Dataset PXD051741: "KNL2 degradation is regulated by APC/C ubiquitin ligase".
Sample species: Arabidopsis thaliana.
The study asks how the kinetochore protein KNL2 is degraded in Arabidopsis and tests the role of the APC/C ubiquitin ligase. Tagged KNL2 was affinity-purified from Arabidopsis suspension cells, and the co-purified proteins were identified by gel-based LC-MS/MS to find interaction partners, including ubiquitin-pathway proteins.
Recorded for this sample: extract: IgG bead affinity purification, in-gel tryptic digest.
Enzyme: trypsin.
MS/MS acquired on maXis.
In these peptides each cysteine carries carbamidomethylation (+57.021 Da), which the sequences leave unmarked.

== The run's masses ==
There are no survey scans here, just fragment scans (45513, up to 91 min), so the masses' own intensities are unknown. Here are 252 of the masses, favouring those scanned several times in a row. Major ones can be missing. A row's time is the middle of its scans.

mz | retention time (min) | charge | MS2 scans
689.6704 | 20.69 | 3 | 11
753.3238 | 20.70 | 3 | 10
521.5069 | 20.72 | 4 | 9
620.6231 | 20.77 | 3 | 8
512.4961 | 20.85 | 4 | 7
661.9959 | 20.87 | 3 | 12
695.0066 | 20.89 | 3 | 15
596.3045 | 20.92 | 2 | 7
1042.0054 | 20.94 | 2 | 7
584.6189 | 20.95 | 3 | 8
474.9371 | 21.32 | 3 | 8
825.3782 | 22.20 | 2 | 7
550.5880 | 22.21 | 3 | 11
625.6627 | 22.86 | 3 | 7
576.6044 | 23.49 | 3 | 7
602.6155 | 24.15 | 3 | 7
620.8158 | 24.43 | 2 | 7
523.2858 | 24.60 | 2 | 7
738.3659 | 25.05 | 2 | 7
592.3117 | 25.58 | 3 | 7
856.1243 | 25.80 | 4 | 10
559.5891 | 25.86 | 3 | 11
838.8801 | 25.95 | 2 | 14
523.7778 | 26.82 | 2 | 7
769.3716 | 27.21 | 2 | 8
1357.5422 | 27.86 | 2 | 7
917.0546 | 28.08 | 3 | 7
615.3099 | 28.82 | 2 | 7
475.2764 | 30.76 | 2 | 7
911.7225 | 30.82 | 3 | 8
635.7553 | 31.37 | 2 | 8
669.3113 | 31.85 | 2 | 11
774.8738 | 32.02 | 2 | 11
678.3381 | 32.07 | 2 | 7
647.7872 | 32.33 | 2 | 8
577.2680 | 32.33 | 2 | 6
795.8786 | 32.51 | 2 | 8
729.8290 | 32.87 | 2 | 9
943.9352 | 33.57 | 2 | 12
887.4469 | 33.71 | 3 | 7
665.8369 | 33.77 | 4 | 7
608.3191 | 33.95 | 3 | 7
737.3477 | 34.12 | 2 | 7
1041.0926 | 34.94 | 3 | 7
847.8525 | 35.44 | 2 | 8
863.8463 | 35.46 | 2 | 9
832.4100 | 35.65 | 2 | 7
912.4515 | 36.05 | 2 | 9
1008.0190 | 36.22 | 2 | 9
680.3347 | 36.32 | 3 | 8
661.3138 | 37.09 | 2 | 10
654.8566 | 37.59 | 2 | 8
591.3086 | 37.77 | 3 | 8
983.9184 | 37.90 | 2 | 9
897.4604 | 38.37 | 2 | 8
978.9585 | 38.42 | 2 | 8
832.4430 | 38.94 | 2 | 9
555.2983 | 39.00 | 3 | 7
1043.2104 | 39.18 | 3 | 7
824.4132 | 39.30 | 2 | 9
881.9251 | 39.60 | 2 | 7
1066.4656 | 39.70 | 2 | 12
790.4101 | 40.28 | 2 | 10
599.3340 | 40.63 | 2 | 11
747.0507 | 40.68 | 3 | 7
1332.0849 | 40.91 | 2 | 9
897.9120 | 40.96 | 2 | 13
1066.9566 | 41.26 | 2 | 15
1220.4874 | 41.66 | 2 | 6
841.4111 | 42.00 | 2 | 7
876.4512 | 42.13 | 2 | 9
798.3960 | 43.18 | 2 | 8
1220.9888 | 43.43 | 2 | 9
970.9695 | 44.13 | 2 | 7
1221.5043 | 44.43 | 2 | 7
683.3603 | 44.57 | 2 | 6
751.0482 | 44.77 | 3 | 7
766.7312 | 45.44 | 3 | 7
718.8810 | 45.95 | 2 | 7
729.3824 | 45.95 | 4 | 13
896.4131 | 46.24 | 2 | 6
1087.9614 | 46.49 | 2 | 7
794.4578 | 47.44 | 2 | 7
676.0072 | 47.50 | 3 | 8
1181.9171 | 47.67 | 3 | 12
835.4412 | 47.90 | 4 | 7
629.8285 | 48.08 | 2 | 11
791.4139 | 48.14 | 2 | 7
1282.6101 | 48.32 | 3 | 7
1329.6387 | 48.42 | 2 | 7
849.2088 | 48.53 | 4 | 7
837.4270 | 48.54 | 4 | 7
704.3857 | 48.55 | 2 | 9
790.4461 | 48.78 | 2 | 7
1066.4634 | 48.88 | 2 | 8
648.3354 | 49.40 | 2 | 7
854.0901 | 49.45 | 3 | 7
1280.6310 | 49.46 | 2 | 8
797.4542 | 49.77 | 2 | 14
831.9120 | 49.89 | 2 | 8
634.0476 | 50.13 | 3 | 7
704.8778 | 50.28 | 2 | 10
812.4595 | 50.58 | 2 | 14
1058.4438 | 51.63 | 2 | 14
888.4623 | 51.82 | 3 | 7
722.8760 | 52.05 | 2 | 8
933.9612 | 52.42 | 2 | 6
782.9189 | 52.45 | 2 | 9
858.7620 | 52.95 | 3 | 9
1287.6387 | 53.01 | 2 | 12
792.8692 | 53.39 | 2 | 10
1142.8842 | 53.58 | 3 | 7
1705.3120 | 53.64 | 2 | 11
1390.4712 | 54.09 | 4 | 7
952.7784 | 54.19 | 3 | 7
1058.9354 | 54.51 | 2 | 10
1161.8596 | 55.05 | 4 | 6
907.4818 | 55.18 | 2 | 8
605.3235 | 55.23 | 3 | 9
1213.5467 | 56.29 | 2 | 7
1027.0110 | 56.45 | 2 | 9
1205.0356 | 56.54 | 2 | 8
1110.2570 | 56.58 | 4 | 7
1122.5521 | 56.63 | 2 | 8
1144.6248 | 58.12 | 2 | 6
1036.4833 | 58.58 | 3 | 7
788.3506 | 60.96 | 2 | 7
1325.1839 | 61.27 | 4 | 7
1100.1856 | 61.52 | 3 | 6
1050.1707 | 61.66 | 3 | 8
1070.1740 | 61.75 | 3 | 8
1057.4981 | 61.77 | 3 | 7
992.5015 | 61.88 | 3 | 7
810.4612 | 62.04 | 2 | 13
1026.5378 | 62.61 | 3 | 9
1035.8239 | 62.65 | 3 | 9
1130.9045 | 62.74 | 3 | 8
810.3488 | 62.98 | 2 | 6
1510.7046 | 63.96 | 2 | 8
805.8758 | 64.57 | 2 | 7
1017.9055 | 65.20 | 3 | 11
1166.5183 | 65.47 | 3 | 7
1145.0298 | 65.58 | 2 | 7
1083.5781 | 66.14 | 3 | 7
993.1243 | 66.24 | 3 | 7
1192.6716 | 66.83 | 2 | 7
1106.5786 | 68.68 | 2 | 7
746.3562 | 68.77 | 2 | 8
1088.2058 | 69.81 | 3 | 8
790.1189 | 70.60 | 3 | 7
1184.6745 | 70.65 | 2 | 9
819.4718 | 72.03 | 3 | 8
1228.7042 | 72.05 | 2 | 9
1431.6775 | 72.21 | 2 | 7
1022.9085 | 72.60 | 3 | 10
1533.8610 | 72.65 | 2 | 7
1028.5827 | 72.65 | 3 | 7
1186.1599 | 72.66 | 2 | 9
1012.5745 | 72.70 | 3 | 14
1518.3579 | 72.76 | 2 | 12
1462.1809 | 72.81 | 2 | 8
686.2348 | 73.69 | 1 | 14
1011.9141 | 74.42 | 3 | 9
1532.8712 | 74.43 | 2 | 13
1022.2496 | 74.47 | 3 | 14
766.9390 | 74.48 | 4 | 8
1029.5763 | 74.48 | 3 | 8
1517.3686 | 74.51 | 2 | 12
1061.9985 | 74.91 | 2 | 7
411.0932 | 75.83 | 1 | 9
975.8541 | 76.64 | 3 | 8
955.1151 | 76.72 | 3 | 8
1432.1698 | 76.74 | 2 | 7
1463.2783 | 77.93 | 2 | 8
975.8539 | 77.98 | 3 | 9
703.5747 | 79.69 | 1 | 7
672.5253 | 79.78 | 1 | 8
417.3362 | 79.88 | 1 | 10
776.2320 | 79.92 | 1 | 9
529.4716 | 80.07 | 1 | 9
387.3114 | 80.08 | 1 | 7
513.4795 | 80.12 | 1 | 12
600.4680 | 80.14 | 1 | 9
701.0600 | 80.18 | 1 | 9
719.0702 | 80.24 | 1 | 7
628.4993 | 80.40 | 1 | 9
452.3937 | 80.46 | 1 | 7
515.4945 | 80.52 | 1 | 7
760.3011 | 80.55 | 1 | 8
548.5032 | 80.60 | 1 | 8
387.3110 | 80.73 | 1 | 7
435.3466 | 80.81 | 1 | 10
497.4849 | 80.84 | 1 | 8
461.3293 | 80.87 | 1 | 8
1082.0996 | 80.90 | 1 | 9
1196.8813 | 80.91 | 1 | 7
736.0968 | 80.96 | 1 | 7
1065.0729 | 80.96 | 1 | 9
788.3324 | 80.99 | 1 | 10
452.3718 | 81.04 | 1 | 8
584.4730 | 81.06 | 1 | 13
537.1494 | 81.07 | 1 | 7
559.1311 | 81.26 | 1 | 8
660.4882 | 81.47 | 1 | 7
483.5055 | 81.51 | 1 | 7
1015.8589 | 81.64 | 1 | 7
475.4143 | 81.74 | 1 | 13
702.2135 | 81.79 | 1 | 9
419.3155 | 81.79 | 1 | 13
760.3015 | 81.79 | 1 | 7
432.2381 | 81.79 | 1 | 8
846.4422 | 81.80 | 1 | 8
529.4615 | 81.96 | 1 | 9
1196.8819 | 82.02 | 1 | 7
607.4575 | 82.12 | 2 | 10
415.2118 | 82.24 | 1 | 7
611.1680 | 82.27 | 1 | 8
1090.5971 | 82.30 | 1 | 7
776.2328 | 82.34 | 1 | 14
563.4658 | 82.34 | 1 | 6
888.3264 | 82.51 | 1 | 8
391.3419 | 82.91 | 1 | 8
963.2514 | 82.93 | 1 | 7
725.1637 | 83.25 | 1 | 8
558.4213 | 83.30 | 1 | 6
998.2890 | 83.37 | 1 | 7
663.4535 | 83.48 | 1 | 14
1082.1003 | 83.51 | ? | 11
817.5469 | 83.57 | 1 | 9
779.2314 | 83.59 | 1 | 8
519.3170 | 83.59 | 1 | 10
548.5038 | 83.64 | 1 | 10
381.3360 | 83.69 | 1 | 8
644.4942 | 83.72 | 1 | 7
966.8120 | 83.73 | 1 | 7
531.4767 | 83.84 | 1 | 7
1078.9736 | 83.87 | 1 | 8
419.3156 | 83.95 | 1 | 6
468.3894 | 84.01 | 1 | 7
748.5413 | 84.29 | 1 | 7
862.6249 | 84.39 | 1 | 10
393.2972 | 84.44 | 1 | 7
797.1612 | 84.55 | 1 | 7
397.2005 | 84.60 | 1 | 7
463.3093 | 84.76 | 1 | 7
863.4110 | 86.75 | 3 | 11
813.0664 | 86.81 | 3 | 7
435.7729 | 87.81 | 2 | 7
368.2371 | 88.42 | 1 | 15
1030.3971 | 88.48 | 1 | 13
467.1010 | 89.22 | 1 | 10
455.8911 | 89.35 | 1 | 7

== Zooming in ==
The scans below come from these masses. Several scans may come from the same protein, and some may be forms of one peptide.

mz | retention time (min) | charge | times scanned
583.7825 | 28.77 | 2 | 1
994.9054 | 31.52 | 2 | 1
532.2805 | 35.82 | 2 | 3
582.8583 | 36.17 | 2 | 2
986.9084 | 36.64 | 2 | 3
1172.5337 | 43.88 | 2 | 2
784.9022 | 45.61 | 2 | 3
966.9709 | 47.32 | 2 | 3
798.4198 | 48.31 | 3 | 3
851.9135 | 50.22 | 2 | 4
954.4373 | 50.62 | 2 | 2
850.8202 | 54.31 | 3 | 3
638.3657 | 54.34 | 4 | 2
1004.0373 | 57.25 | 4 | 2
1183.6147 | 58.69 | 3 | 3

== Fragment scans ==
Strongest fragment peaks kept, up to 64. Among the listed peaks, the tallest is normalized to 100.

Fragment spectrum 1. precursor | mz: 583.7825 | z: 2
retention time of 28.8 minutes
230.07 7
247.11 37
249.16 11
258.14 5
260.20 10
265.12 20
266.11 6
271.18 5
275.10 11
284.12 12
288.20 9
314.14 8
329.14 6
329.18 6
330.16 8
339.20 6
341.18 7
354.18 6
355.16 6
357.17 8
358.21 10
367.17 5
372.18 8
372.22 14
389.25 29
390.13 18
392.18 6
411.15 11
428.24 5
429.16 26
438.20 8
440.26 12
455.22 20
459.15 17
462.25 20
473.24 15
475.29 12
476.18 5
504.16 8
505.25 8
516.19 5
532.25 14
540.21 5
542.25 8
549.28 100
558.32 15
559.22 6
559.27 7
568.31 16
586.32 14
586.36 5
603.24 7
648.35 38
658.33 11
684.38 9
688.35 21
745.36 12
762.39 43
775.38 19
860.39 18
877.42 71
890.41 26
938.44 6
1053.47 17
Fragment assignments: a2 249.16, y2 260.20, b3 392.18, y4 462.25, y6 688.35, y7 775.38, y8 890.41, y9 1053.47
Possible identities: {"IYDSPESDLK": 0.90}
Protein: Mini-chromosome maintenance complex-binding protein (ETG1, Q501D5)

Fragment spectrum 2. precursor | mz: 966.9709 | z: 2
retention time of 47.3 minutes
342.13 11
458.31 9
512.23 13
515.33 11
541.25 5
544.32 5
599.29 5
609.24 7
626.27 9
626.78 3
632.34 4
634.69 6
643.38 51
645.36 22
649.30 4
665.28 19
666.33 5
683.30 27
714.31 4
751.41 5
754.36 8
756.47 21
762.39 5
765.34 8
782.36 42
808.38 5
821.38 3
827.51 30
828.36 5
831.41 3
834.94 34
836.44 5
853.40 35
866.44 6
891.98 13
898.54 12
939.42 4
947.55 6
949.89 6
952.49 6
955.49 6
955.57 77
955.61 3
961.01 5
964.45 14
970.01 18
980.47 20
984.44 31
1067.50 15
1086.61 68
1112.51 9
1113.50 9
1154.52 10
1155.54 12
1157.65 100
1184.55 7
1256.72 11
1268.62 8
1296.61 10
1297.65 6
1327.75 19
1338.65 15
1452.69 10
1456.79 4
Fragment assignments: y7 645.36, b6-NH3 649.30, b6 666.33, b8 866.44, y10 980.47, y11 1067.50, y12 1154.52, b11-H2O 1155.54, y14 1338.65, y15 1452.69
Possible identities: {"FSFVNALSSGYDPASSVGK": 0.90}
Protein: Mini-chromosome maintenance complex-binding protein (ETG1, Q501D5)

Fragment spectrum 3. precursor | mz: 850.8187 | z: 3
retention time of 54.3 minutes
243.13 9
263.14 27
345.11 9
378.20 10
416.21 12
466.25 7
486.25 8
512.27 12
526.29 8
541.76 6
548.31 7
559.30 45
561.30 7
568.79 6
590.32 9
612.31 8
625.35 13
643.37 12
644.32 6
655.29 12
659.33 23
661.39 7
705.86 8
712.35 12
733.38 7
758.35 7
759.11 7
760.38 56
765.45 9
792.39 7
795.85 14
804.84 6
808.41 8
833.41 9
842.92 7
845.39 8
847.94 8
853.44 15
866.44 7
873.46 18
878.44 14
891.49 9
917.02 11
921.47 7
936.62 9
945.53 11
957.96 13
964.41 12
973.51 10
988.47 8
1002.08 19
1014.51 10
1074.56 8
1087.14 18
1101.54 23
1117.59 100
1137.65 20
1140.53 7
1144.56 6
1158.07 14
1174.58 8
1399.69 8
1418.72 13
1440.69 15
Fragment assignments: b3 378.20, b5 548.31, b11-H2O^2 590.32, b6-H2O 643.37, b6 661.39, y16^2 917.02, y8 936.62, y17^2 945.53, y18^2 1002.08, y20^2 1087.14, y21^2 1137.65
Possible identities: {"YLTGLLGNDHIAAQFLLLHLLSK": 0.90}
Protein: Mini-chromosome maintenance complex-binding protein (ETG1, Q501D5)

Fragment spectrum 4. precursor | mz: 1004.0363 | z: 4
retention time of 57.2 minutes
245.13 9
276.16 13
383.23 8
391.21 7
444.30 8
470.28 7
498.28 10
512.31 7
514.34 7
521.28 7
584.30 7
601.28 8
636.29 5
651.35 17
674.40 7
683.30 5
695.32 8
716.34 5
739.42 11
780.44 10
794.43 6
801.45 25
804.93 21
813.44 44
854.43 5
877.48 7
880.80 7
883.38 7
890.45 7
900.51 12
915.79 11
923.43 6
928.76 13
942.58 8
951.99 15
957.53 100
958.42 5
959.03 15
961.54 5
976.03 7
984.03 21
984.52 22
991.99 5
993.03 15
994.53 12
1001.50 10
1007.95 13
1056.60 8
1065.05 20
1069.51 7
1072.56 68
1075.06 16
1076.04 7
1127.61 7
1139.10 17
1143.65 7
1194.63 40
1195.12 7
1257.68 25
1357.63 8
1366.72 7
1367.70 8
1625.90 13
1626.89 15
Fragment assignments: b2 245.13, a5 470.28, b5 498.28, b7 739.42, b15^2 780.44, y7 801.45, y16-NH3^2 804.93, y16^2 813.44, y17^2 877.48, y8 900.51, y9 957.53, b18^2 959.03, y10 1056.60, b20-H2O^2 1065.05, y11 1143.65, b22^2 1194.63, y12 1257.68, y16 1625.90
Possible identities: {"LMPGVLQIADGTHLILDETELQPGTLNSVGVENANLLK": 0.90}
Protein: Mini-chromosome maintenance complex-binding protein (ETG1, Q501D5)

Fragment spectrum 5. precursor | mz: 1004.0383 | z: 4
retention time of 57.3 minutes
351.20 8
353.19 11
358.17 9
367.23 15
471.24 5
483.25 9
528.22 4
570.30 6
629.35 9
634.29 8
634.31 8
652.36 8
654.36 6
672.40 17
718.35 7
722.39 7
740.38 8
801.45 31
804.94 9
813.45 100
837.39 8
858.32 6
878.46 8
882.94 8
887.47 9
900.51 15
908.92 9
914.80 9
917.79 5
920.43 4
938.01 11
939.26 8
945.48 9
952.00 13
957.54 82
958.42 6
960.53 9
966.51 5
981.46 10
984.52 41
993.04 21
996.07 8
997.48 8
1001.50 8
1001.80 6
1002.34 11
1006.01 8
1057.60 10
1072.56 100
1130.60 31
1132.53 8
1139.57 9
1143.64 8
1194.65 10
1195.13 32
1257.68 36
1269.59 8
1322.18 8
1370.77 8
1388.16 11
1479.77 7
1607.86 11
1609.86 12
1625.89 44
The same precursor as scan 4 and at about the same time. Shared peaks include that scan's y7, y8, y9, y11, y12, y16 and y16^2.
Fragment assignments: int PGVL 367.23, int ILDE 471.24, y12^2 629.35, y6 672.40, b7-NH3 722.39, y7 801.45, y16-NH3^2 804.94, y16^2 813.45, y8 900.51, y9 957.54, b21^2 1130.60, y11 1143.64, y12 1257.68, b25^2 1322.18, y13 1370.77, y28-NH3^2 1479.77, y16-H2O 1607.86, y16 1625.89
Possible identities: {"LMPGVLQIADGTHLILDETELQPGTLNSVGVENANLLK": 0.60}
Protein: Mini-chromosome maintenance complex-binding protein (ETG1, Q501D5), if the peptide is right

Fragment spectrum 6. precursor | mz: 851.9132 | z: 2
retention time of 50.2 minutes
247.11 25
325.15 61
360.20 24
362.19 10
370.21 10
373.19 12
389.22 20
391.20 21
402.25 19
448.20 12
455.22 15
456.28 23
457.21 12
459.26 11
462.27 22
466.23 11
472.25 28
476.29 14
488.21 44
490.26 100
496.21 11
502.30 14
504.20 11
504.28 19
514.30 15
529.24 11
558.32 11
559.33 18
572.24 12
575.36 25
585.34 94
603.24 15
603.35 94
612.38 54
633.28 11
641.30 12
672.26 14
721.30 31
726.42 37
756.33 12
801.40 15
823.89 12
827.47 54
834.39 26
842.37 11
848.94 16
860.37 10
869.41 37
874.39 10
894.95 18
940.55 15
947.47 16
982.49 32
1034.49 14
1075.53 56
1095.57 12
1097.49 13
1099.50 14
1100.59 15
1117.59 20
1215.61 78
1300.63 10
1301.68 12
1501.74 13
Fragment assignments: b4 325.15, y4 402.25, y9-NH3^2 462.27, b5 488.21, b6 603.24, y6 612.38, y7 726.42, y8 827.47, y9 940.55, y10 1100.59, y11 1215.61
Possible identities: {"(ac)-GGPAYDCLTNPLGAVR": 0.99}
Protein: Mini-chromosome maintenance complex-binding protein (ETG1, Q501D5)

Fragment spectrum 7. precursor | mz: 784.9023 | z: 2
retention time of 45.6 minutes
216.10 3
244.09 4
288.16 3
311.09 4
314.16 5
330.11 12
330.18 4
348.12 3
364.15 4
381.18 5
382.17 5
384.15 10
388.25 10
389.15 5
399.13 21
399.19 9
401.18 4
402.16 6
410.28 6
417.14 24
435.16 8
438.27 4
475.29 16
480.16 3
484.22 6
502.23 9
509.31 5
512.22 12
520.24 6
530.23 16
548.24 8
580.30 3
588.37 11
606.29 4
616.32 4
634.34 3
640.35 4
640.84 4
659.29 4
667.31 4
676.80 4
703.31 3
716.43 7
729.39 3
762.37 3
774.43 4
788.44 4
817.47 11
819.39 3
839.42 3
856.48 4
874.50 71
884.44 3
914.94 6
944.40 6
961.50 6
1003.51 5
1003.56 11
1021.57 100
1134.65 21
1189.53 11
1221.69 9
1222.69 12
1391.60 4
Fragment assignments: b3-H2O 330.11, b3 348.12, y4 388.25, b4-H2O 417.14, b4 435.16, y5 475.29, a5 520.24, b5-H2O 530.23, b5 548.24, y6 588.37, y7 716.43, y8 817.47, y9-H2O 856.48, y9 874.50, y10-H2O 1003.56, y10 1021.57, y11 1134.65, y12 1221.69, y12 13C 1222.69
Possible identities: {"ESMSIFGTQLSGALK": 0.99}
Protein: Mini-chromosome maintenance complex-binding protein (ETG1, Q501D5)

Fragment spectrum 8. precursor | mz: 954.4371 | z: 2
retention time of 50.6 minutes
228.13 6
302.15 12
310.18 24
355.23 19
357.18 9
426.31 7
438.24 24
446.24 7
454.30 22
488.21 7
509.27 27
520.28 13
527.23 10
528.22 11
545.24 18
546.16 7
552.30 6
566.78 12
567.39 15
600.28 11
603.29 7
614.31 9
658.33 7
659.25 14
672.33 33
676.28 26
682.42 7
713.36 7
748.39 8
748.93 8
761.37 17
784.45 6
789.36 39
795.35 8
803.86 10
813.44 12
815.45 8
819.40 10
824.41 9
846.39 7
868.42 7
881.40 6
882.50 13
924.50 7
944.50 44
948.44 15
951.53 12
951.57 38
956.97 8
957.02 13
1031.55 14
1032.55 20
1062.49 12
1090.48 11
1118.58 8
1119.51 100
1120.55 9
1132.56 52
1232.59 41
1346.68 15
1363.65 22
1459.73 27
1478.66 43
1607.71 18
Fragment assignments: b3 302.15, y2 310.18, int IQD 357.18, y4 438.24, y5 509.27, b5-H2O 527.23, b5 545.24, b6-NH3 659.25, y6 672.33, b6 676.28, a7 761.37, b7 789.36, y14-NH3^2 795.35, y14^2 803.86, y7 819.40, b8 846.39, y8 948.44, y9 1062.49, y10 1119.51, y11 1232.59, y12 1363.65, y13 1478.66
Possible identities: {"GMIQDMLGNEFYAGAYK": 0.99}
Protein: Mini-chromosome maintenance complex-binding protein (ETG1, Q501D5)

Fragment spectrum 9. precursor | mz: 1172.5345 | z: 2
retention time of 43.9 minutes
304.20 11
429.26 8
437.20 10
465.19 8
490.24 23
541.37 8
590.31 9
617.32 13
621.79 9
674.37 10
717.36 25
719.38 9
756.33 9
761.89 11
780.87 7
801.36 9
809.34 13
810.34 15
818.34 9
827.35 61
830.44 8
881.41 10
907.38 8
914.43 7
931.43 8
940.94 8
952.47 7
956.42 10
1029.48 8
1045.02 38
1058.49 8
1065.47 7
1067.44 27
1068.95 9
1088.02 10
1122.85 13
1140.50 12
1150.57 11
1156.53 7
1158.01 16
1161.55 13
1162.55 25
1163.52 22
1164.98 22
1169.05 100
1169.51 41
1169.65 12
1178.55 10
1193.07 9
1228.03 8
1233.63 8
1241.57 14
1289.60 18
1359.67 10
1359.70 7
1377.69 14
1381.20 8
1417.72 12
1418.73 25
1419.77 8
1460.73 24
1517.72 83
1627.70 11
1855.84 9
Fragment assignments: a4 437.20, b4 465.19, y3 490.24, y5 717.36, b7-H2O 809.34, b7-NH3 810.34, b7 827.35, y6 830.44, b8-NH3 907.38, y16-H2O^2 931.43, precursor-H2O^2 1163.52, y13 1517.72, b15 1627.70
Possible identities: {"YSDVSQFPEGSSTEIQVWER": 0.90}
Protein: Mini-chromosome maintenance complex-binding protein (ETG1, Q501D5)

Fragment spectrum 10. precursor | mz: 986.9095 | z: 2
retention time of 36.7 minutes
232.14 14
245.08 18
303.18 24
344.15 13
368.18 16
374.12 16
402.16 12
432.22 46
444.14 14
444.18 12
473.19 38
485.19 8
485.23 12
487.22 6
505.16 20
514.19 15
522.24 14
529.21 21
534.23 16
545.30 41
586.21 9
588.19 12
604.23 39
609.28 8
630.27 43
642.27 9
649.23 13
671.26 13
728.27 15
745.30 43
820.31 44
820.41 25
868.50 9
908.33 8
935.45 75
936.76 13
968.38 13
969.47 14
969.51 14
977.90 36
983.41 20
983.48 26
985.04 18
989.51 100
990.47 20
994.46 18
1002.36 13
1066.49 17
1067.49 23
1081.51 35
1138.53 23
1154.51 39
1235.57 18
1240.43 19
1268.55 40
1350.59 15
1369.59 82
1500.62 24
Fragment assignments: y2 232.14, int DE 245.08, y3 303.18, b3 344.15, y4 432.22, b4 473.19, int DEEM 505.16, y5 545.30, b5-H2O 586.21, b5 604.23, b7 820.31, y8 820.41, y9 935.45, precursor-H2O^2 977.90, y10 1066.49, b11 1240.43, y12 1268.55, y13 1369.59, y14 1500.62
Possible identities: {"VDEEMTDSMDSSTLEAGR": 0.99}
Protein: Mini-chromosome maintenance complex-binding protein (ETG1, Q501D5)

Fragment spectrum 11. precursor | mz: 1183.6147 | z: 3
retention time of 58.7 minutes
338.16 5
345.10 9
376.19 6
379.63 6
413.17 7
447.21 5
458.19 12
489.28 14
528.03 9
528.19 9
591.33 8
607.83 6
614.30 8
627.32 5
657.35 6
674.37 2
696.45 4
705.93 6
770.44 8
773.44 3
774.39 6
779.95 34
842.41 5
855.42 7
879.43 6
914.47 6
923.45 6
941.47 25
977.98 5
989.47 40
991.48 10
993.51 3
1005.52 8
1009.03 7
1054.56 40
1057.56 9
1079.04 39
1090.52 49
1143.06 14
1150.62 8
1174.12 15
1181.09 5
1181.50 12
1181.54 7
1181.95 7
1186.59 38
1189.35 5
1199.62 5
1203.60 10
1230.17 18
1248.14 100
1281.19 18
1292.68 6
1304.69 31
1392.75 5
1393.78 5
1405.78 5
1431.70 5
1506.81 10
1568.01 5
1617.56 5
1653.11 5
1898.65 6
Fragment assignments: b6 614.30, b8 842.41, b9 941.47, y8 989.47, b10 1054.56, y19^2 1079.04, y9 1090.52, y20^2 1143.06, y10-NH3 1186.59, y21^2 1199.62, y10 1203.60, y22^2 1248.14, y23^2 1304.69, b13 1392.75, y12 1431.70
Possible identities: {"SNIMPADLVLPLQPSQVNSLEVITPETAETWR": 0.90}
Protein: Mini-chromosome maintenance complex-binding protein (ETG1, Q501D5)

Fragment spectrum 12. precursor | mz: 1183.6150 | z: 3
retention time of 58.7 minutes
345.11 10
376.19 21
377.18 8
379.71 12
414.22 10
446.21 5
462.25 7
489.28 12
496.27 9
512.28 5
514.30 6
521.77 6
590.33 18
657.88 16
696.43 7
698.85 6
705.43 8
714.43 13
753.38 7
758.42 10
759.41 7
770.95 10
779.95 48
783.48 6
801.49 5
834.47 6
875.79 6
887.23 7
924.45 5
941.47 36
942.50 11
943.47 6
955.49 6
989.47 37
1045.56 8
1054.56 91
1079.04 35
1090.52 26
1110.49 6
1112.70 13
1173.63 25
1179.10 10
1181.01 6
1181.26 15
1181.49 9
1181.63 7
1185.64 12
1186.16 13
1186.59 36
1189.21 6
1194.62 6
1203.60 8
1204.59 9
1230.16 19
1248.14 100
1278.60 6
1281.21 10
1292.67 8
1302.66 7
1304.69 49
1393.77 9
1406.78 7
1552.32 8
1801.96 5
Same precursor as scan 11 and at about the same time. The peaks in common include scan 11's b9, b10, y8, y9, y10, y19^2, y22^2 and y23^2.
Fragment assignments: b4 446.21, y3 462.25, b9-NH3 924.45, b9 941.47, y8 989.47, b10 1054.56, y19^2 1079.04, y9 1090.52, y10 1203.60, y22^2 1248.14, y23^2 1304.69, y28^2 1552.32
Possible identities: {"SNIMPADLVLPLQPSQVNSLEVITPETAETWR": 0.90}
Protein: Mini-chromosome maintenance complex-binding protein (ETG1, Q501D5)

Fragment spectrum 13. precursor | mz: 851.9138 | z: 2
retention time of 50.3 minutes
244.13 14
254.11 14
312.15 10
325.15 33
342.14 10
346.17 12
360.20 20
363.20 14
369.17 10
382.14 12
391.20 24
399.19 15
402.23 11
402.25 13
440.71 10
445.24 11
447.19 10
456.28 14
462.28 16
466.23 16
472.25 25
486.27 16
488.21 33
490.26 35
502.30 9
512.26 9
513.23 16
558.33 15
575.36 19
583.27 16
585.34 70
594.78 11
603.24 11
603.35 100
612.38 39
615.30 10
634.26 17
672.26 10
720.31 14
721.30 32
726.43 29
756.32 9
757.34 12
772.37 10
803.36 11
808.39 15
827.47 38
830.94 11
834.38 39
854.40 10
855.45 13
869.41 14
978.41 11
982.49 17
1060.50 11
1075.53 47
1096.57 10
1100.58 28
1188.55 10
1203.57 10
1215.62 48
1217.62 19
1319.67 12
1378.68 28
The same precursor as scan 6 and at about the same time. Recurring here: that scan's b5, b6, y4, y6, y7, y8, y10 and y11.
Fragment assignments: b3 254.11, b4 325.15, y4 402.25, int PAYD 447.19, y9-NH3^2 462.28, b5 488.21, b6 603.24, y6 612.38, int PAYDCL 720.31, y7 726.43, y8 827.47, y10 1100.58, y11 1215.62, y12 1378.68
Possible identities: {"(ac)-GGPAYDCLTNPLGAVR": 0.99}
Protein: Mini-chromosome maintenance complex-binding protein (ETG1, Q501D5)

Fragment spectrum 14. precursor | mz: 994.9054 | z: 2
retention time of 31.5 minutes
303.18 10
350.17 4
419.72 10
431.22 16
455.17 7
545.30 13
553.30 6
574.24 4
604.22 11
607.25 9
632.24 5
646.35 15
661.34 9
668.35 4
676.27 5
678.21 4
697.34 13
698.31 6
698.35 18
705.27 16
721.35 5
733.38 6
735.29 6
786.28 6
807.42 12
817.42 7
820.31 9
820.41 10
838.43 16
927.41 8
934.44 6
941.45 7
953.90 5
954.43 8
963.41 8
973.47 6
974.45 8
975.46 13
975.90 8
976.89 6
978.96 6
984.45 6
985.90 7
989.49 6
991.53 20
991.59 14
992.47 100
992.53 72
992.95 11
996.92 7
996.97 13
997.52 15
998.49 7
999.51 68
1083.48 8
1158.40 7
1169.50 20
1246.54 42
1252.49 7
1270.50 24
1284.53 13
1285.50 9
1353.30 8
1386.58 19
Relative to scan 10, the neutral mass is about 15.99 Da heavier. Recurring here: that scan's b5, b7, y3, y5 and y8. Moved by the same mass: scan 10's y12 to 1284.53.
Fragment assignments: y3 303.18, b4-H2O 455.17, y5 545.30, b5 604.22, y6 646.35, b6 705.27, y7 733.38, b7 820.31, y8 820.41, precursor-H2O^2 985.90, y11 1169.50, y12 1284.53
Possible identities: {"VDEEMTDSM(ox)DSSTLEAGR": 0.90}
Protein: Mini-chromosome maintenance complex-binding protein (ETG1, Q501D5)

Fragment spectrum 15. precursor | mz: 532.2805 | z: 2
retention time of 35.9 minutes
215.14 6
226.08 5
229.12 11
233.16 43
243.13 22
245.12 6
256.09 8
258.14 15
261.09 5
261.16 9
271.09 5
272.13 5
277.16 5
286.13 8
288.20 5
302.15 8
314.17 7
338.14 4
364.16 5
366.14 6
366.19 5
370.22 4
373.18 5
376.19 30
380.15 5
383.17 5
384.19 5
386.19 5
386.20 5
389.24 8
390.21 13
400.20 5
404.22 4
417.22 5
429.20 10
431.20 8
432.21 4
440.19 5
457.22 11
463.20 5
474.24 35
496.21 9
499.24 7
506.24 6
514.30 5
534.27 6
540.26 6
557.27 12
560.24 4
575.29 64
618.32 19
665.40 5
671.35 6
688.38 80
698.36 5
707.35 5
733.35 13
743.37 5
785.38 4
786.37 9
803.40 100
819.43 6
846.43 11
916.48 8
Fragment assignments: int LT 215.14, int LD 229.12, a2 233.16, b2 261.16, y2-NH3 272.13, b3 376.19, y3-NH3 400.20, y3 417.22, y4-NH3 457.22, y4 474.24, y5 575.29, y6-NH3 671.35, y6 688.38, y7-H2O 785.38, y7-NH3 786.37, y7 803.40, y8 916.48
Possible identities: {"FLDLTGQNR": 0.99}
Protein: Mini-chromosome maintenance complex-binding protein (ETG1, Q501D5)

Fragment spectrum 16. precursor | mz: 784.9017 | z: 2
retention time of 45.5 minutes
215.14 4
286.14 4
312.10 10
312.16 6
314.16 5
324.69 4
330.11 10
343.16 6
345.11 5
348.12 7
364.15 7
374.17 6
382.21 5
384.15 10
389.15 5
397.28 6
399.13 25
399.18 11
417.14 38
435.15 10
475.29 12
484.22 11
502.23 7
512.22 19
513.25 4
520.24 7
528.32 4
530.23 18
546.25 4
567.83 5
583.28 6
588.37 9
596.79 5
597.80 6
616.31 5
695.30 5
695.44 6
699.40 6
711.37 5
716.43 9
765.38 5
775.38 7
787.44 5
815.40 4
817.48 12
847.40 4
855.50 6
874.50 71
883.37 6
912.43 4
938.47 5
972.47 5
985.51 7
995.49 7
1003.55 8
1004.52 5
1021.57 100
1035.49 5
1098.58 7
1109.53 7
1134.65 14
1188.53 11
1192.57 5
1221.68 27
The same precursor as scan 7 and at about the same time. Shared peaks include that scan's y5, y6, y7, y8, y9, y10, y11 and y12.
Fragment assignments: b3-H2O 330.11, b3 348.12, b4-H2O 417.14, b4 435.15, y5 475.29, b5-H2O 530.23, y11^2 567.83, y6 588.37, b6 695.30, y7-NH3 699.40, y14-H2O^2 711.37, y7 716.43, y8 817.48, y9 874.50, y10-H2O 1003.55, y10 1021.57, y11 1134.65, y12 1221.68
Possible identities: {"ESMSIFGTQLSGALK": 0.99}
Protein: Mini-chromosome maintenance complex-binding protein (ETG1, Q501D5)

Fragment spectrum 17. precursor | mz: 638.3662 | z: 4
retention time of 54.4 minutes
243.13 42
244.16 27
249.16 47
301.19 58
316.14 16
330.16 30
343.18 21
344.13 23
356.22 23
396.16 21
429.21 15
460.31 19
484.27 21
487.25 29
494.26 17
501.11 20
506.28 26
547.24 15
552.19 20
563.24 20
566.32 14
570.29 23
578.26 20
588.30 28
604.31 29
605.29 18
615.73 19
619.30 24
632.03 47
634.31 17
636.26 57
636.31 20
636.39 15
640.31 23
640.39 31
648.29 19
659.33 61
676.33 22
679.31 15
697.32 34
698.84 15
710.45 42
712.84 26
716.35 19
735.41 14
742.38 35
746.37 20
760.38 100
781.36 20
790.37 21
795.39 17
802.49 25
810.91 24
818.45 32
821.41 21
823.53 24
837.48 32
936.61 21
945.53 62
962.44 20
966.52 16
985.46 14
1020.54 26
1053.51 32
Fragment assignments: a2 249.16, y4 460.31, y6 710.45, b20^3 735.41, y14^2 802.49, y7 823.53, y8 936.61, y17^2 945.53
Possible identities: {"YLTGLLGNDHIAAQFLLLHLLSK": 0.90}
Protein: Mini-chromosome maintenance complex-binding protein (ETG1, Q501D5)

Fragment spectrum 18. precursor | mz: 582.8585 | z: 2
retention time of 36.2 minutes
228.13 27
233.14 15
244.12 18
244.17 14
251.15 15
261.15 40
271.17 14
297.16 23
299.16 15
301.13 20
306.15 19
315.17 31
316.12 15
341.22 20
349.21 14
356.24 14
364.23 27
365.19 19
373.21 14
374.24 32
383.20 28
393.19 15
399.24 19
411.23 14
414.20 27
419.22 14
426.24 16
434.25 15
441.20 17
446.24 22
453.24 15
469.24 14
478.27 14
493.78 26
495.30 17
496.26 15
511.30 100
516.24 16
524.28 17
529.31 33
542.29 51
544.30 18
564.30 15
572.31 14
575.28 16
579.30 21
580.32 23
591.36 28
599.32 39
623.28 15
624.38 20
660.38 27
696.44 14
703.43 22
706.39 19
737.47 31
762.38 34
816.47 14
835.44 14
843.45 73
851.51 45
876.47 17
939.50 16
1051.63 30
Fragment assignments: y2 261.15, int SLN-H2O 297.16, int SLN 315.17, int LNL 341.22, int LIH 364.23, int HLN 365.19, y3 374.24, b4-NH3 411.23, y4 511.30, y5 624.38, y6 737.47, y7 851.51, y9 1051.63
Possible identities: {"LSLNLIHLNK": 0.99}
Protein: Mini-chromosome maintenance complex-binding protein (ETG1, Q501D5)

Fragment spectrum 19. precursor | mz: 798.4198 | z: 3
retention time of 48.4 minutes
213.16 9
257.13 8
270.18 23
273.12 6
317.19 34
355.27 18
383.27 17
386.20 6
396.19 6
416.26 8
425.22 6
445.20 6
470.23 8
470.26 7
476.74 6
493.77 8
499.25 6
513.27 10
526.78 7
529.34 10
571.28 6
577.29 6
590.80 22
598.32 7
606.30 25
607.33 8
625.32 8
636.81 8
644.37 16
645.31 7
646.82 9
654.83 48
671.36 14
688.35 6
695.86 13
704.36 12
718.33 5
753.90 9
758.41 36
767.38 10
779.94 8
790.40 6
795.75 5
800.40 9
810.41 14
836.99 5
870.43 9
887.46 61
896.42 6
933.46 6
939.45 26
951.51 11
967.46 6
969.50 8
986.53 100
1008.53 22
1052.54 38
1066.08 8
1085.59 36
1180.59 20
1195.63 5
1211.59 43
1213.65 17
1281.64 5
Fragment assignments: int LV 213.16, int QQ 257.13, y3 317.19, int SIGQ 386.20, y4 416.26, b4 425.22, b9^2 470.23, y9^2 493.77, int QELQ 499.25, b10^2 526.78, y5 529.34, b11^2 590.80, y11^2 607.33, b6 625.32, y6 644.37, b12^2 654.83, y12^2 671.36, b13-NH3^2 695.86, b13^2 704.36, b14^2 753.90, y7 758.41, b8 810.41, y8-NH3 870.43, y8 887.46, b9 939.45, y9-NH3 969.50, y9 986.53, b10 1052.54, y10 1085.59, b11 1180.59, y11-H2O 1195.63, y11 1213.65
Possible identities: {"SLSHSIGQELQQVVENDLVAAR": 0.99}
Protein: Mini-chromosome maintenance complex-binding protein (ETG1, Q501D5)

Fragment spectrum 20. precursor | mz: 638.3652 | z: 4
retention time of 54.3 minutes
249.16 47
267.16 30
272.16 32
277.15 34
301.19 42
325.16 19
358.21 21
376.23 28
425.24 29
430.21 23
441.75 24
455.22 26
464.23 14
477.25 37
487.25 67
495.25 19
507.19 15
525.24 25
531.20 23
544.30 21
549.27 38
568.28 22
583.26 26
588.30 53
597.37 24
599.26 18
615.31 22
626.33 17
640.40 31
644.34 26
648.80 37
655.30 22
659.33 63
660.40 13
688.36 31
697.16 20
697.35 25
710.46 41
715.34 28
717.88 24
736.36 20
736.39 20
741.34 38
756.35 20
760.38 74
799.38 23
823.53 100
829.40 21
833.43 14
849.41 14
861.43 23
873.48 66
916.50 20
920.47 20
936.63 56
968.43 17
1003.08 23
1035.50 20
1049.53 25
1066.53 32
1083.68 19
The same precursor as scan 17 and at about the same time. The peaks in common include scan 17's y6, y7 and y8.
Fragment assignments: a2 249.16, b2 277.15, y5 597.37, b12-NH3^2 626.33, y6 710.46, y7 823.53, y8 936.63, b10-H2O 1066.53, y9 1083.68
Possible identities: {"YLTGLLGNDHIAAQFLLLHLLSK": 0.90}
Protein: Mini-chromosome maintenance complex-binding protein (ETG1, Q501D5)

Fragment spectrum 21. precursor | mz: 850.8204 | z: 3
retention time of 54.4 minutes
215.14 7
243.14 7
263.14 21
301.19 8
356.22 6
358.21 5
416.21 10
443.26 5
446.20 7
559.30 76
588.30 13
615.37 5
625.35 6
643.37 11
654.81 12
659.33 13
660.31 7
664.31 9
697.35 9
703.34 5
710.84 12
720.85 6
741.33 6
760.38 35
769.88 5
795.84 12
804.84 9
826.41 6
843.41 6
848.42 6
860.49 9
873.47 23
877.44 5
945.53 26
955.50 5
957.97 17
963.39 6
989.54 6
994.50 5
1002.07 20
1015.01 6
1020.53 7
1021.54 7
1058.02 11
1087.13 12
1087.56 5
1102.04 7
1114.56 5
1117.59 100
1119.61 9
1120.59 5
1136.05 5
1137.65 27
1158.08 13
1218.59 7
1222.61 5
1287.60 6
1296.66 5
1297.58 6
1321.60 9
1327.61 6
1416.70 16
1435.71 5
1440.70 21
Same precursor as scan 3 and at about the same time. The peaks in common include scan 3's y17^2, y18^2, y20^2 and y21^2.
Fragment assignments: y17^2 945.53, y18^2 1002.07, y20^2 1087.13, y21^2 1137.65
Possible identities: {"YLTGLLGNDHIAAQFLLLHLLSK": 0.60}
Protein: Mini-chromosome maintenance complex-binding protein (ETG1, Q501D5), if the peptide is right

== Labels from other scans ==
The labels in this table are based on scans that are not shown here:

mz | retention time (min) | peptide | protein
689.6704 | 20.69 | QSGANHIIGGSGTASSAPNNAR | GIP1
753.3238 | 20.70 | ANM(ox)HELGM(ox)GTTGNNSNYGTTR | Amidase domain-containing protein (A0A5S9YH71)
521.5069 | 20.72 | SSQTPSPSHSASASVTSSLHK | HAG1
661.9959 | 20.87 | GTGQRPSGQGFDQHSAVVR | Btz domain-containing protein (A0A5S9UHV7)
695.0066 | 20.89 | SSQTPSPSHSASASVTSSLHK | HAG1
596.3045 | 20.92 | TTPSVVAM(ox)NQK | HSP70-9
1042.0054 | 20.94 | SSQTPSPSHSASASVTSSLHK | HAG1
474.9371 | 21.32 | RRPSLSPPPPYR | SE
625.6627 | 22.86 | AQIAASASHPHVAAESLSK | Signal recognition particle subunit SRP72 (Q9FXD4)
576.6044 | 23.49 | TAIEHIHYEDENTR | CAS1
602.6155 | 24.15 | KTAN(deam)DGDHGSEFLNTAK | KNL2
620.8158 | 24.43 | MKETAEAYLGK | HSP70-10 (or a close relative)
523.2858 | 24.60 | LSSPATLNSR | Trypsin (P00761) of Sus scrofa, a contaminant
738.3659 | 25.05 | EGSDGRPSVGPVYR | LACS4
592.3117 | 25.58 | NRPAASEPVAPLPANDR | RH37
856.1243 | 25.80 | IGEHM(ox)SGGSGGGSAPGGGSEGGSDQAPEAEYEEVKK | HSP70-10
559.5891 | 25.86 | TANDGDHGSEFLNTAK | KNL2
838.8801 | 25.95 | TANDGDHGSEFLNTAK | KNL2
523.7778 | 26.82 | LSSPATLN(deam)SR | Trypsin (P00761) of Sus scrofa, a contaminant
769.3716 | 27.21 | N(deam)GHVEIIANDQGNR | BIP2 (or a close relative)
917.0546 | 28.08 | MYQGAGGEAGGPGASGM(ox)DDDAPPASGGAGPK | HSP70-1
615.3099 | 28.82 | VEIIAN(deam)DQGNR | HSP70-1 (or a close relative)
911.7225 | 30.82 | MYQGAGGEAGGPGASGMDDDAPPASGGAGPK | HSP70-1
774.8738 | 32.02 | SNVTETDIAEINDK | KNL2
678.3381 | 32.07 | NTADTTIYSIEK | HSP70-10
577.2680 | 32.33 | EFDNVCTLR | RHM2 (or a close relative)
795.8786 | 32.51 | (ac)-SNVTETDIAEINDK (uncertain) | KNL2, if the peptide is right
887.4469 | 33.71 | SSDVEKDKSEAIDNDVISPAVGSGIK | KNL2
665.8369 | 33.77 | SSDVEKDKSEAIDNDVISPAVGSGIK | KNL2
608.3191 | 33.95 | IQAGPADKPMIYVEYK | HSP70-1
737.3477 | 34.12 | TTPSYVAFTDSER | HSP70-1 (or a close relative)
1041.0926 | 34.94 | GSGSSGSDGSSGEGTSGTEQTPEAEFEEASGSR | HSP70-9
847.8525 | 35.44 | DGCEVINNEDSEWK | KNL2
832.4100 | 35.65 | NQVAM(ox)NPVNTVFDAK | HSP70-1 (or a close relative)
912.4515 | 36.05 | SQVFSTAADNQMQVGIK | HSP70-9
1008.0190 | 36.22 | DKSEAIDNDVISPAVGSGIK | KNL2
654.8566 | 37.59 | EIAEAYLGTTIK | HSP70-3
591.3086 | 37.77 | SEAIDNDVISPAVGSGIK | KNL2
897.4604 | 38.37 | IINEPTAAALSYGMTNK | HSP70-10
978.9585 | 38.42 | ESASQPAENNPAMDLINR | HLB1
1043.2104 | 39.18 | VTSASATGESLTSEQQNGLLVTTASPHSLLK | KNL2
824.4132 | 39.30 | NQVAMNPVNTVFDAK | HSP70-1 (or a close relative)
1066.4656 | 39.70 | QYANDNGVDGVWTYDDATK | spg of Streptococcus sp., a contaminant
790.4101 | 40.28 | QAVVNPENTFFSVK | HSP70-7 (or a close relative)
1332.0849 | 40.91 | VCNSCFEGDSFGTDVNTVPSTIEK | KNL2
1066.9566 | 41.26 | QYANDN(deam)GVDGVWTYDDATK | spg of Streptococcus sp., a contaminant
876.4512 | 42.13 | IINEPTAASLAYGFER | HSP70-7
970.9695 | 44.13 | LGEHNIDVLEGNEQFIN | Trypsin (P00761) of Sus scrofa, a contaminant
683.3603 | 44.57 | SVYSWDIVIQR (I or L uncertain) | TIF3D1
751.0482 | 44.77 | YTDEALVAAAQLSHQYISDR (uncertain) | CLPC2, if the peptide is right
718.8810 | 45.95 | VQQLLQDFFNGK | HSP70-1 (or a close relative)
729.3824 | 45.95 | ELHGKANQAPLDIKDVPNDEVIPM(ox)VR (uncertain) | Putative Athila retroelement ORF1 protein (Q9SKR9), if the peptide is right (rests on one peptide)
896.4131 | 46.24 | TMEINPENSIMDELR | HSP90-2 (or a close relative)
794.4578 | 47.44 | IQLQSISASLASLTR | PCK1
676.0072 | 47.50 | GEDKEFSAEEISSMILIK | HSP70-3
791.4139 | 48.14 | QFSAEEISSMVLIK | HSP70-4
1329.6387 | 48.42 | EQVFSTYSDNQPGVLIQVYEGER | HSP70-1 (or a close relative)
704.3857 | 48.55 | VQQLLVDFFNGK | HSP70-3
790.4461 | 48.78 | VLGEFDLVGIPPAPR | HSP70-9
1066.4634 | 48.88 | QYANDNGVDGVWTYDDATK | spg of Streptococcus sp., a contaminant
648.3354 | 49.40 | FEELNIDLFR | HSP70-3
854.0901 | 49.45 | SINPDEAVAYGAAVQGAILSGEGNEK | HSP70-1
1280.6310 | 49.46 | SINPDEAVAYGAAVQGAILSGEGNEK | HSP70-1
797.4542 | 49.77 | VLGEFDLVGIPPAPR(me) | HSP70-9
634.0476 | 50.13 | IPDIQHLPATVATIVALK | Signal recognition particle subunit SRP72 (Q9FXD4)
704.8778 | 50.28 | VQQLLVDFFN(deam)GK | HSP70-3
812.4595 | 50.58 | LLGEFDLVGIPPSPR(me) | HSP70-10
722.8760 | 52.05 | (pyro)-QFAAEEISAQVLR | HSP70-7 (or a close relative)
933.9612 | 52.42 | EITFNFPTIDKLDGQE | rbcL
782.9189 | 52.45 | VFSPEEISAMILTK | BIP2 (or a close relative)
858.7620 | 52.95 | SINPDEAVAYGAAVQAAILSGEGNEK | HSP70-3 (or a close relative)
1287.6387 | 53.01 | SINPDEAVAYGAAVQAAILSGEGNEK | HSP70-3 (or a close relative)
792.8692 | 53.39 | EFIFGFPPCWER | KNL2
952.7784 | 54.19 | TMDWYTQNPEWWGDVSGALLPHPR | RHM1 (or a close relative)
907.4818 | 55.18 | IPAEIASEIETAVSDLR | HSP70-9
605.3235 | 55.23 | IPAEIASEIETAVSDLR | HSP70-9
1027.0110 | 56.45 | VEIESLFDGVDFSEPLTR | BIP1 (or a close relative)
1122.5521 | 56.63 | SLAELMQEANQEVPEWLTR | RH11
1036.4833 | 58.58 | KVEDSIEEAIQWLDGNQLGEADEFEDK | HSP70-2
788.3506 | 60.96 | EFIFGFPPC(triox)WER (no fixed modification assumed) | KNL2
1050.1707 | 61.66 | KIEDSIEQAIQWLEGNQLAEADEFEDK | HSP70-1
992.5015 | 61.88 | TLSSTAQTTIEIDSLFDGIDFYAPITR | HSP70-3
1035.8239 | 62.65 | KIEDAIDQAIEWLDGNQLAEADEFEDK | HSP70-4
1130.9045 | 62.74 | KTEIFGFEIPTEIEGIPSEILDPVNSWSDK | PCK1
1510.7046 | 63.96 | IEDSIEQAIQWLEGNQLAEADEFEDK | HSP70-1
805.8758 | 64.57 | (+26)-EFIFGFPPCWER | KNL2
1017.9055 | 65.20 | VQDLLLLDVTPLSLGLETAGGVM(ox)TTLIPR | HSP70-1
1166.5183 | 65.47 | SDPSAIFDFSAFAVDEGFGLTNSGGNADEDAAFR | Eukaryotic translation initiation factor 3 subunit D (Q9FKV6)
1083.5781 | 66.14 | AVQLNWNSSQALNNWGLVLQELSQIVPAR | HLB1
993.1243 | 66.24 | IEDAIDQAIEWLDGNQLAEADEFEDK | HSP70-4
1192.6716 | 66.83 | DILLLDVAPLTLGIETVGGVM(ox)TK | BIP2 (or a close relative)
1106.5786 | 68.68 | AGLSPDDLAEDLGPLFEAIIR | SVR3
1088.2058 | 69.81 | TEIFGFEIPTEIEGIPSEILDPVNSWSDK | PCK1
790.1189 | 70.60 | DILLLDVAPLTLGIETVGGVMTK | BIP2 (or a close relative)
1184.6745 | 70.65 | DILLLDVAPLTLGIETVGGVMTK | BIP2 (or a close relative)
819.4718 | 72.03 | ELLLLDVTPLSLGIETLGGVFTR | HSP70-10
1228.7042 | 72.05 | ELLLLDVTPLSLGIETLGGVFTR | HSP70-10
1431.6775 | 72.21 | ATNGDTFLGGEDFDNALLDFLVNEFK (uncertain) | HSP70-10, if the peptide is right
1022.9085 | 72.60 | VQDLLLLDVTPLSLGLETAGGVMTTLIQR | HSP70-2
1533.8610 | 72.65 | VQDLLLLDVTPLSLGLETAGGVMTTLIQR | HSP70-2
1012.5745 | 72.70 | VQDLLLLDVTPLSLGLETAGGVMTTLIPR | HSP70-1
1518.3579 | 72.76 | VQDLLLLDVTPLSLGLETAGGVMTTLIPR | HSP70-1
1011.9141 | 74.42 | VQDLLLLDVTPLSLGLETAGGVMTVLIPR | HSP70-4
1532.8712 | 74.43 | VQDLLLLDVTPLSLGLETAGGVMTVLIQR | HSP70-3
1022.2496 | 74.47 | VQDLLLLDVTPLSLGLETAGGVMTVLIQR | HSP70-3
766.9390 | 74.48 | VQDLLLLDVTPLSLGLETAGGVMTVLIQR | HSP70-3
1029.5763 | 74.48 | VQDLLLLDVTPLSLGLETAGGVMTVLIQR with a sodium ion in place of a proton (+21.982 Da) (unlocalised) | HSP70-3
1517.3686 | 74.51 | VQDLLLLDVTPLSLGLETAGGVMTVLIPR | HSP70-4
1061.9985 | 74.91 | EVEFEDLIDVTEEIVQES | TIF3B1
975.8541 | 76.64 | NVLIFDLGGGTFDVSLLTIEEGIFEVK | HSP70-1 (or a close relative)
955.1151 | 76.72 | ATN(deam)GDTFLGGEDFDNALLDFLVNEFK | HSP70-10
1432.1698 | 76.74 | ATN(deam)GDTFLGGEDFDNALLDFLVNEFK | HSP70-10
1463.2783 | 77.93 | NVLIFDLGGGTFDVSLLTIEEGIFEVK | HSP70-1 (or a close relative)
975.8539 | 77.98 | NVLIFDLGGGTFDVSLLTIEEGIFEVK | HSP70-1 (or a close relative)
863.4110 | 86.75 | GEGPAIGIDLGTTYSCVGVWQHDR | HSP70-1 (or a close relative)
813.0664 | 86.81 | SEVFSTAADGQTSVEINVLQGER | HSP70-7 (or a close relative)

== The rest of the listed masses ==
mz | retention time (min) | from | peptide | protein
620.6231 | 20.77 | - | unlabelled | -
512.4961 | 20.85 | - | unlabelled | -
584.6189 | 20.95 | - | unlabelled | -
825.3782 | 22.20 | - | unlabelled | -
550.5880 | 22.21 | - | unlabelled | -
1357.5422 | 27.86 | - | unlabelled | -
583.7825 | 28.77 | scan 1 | IYDSPESDLK | ETG1
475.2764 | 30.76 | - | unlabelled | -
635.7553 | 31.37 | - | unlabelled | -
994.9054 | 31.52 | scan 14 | VDEEMTDSM(ox)DSSTLEAGR | ETG1
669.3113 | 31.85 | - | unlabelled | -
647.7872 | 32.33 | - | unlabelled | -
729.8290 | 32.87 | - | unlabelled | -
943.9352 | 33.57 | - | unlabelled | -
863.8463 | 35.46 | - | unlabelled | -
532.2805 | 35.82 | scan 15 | FLDLTGQNR | ETG1
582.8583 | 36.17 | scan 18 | LSLNLIHLNK | ETG1
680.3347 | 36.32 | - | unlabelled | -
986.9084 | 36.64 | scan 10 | VDEEMTDSMDSSTLEAGR | ETG1
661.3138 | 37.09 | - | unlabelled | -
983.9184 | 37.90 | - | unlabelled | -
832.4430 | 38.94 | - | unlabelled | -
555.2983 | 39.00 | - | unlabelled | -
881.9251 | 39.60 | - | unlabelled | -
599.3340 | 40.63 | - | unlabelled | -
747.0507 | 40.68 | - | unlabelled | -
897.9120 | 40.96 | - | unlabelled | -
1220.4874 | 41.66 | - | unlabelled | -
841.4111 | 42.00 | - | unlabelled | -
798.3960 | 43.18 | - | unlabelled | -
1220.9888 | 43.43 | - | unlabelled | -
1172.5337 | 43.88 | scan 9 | YSDVSQFPEGSSTEIQVWER | ETG1
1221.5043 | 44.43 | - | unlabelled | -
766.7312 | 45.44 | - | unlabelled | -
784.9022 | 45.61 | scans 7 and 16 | ESMSIFGTQLSGALK | ETG1
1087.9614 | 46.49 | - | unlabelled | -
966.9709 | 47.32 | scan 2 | FSFVNALSSGYDPASSVGK | ETG1
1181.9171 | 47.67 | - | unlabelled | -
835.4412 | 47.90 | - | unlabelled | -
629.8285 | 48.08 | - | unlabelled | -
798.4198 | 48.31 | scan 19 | SLSHSIGQELQQVVENDLVAAR | ETG1
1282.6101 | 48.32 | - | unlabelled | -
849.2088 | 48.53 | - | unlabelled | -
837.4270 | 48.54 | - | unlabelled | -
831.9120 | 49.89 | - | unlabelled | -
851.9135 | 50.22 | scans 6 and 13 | (ac)-GGPAYDCLTNPLGAVR | ETG1
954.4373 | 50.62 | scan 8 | GMIQDMLGNEFYAGAYK | ETG1
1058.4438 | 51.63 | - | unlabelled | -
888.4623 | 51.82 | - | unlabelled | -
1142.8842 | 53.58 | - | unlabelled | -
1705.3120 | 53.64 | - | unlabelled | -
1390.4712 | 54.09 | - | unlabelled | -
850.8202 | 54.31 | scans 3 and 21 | YLTGLLGNDHIAAQFLLLHLLSK | ETG1
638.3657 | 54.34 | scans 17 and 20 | YLTGLLGNDHIAAQFLLLHLLSK | ETG1
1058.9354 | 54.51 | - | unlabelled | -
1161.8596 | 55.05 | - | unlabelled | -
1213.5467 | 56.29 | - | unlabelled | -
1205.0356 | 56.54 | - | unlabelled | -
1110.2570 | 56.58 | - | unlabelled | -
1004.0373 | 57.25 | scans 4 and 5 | LMPGVLQIADGTHLILDETELQPGTLNSVGVENANLLK | ETG1
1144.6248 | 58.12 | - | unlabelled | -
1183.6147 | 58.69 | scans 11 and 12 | SNIMPADLVLPLQPSQVNSLEVITPETAETWR | ETG1
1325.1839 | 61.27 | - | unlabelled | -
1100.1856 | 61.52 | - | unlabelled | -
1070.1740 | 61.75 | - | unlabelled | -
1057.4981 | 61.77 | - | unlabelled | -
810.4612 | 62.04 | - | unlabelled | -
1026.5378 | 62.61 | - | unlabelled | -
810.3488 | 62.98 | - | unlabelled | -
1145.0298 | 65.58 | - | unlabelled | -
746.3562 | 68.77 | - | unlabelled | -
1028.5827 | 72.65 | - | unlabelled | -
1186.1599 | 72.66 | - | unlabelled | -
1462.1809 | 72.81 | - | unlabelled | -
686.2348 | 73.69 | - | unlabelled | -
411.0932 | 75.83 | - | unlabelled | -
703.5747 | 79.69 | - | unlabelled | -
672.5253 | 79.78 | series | likely a PEG-type polymer or detergent, one of a series with steps of C2H4O | -
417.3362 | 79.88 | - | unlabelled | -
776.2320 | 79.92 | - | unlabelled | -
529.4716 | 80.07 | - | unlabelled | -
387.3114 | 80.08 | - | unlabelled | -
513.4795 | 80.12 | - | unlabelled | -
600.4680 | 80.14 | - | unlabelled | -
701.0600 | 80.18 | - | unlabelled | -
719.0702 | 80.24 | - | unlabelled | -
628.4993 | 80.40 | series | likely a PEG-type polymer or detergent, one of a series with steps of C2H4O | -
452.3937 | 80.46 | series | likely a PEG-type polymer or detergent, one of a series with steps of C2H4O | -
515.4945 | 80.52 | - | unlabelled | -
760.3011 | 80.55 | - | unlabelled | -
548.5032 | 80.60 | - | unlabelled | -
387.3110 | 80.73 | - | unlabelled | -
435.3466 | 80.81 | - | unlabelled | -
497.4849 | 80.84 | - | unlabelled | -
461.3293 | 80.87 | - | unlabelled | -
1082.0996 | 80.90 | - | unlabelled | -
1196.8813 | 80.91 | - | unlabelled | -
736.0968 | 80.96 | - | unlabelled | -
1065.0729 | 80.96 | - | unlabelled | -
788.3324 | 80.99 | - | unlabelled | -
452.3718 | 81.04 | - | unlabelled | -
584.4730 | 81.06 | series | likely a PEG-type polymer or detergent, one of a series with steps of C2H4O | -
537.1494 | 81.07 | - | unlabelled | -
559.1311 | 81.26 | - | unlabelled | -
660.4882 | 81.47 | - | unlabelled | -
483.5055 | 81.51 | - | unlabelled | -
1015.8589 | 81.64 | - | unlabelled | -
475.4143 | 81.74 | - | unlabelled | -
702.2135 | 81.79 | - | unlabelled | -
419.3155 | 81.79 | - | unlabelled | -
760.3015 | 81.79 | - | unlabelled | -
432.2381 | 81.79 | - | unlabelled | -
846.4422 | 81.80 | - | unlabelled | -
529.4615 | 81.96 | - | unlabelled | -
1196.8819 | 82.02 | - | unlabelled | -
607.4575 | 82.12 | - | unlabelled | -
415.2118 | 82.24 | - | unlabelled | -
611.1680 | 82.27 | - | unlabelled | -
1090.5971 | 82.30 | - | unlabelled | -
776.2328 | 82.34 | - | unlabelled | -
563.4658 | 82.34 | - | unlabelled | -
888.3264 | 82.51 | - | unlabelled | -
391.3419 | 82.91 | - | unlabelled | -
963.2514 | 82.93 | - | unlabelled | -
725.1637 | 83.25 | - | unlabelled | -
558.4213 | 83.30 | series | likely a PEG-type polymer or detergent, one of a series with steps of C2H4O | -
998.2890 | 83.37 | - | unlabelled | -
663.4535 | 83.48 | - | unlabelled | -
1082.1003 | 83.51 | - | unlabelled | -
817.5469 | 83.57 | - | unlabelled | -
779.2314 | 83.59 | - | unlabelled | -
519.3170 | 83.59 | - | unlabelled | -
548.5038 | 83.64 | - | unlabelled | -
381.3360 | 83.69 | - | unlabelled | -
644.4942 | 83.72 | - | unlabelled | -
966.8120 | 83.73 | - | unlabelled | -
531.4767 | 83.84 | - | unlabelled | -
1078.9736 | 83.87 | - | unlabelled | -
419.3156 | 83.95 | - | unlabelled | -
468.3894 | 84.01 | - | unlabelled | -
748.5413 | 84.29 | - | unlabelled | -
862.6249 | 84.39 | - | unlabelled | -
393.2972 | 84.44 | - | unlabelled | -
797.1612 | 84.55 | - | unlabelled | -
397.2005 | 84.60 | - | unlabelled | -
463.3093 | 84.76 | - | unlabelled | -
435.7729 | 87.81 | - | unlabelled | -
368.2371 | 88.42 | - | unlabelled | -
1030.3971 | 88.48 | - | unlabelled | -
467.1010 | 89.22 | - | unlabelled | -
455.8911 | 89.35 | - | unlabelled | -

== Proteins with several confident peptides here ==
- Scans 1, 2, 3, 4, 6, 7, 8, 9, 10, 11, 12, 13, 14, 15, 16, 17, 18, 19 and 20: 13 peptides of Mini-chromosome maintenance complex-binding protein (ETG1, Q501D5). These scans cover residues 2-36, 78-94, 104-123, 149-157, 163-180, 223-232, 318-340, 353-377, 409-446, 479-510 and 518-539 of its 589 residues. Scans 5 and 21 may belong here too.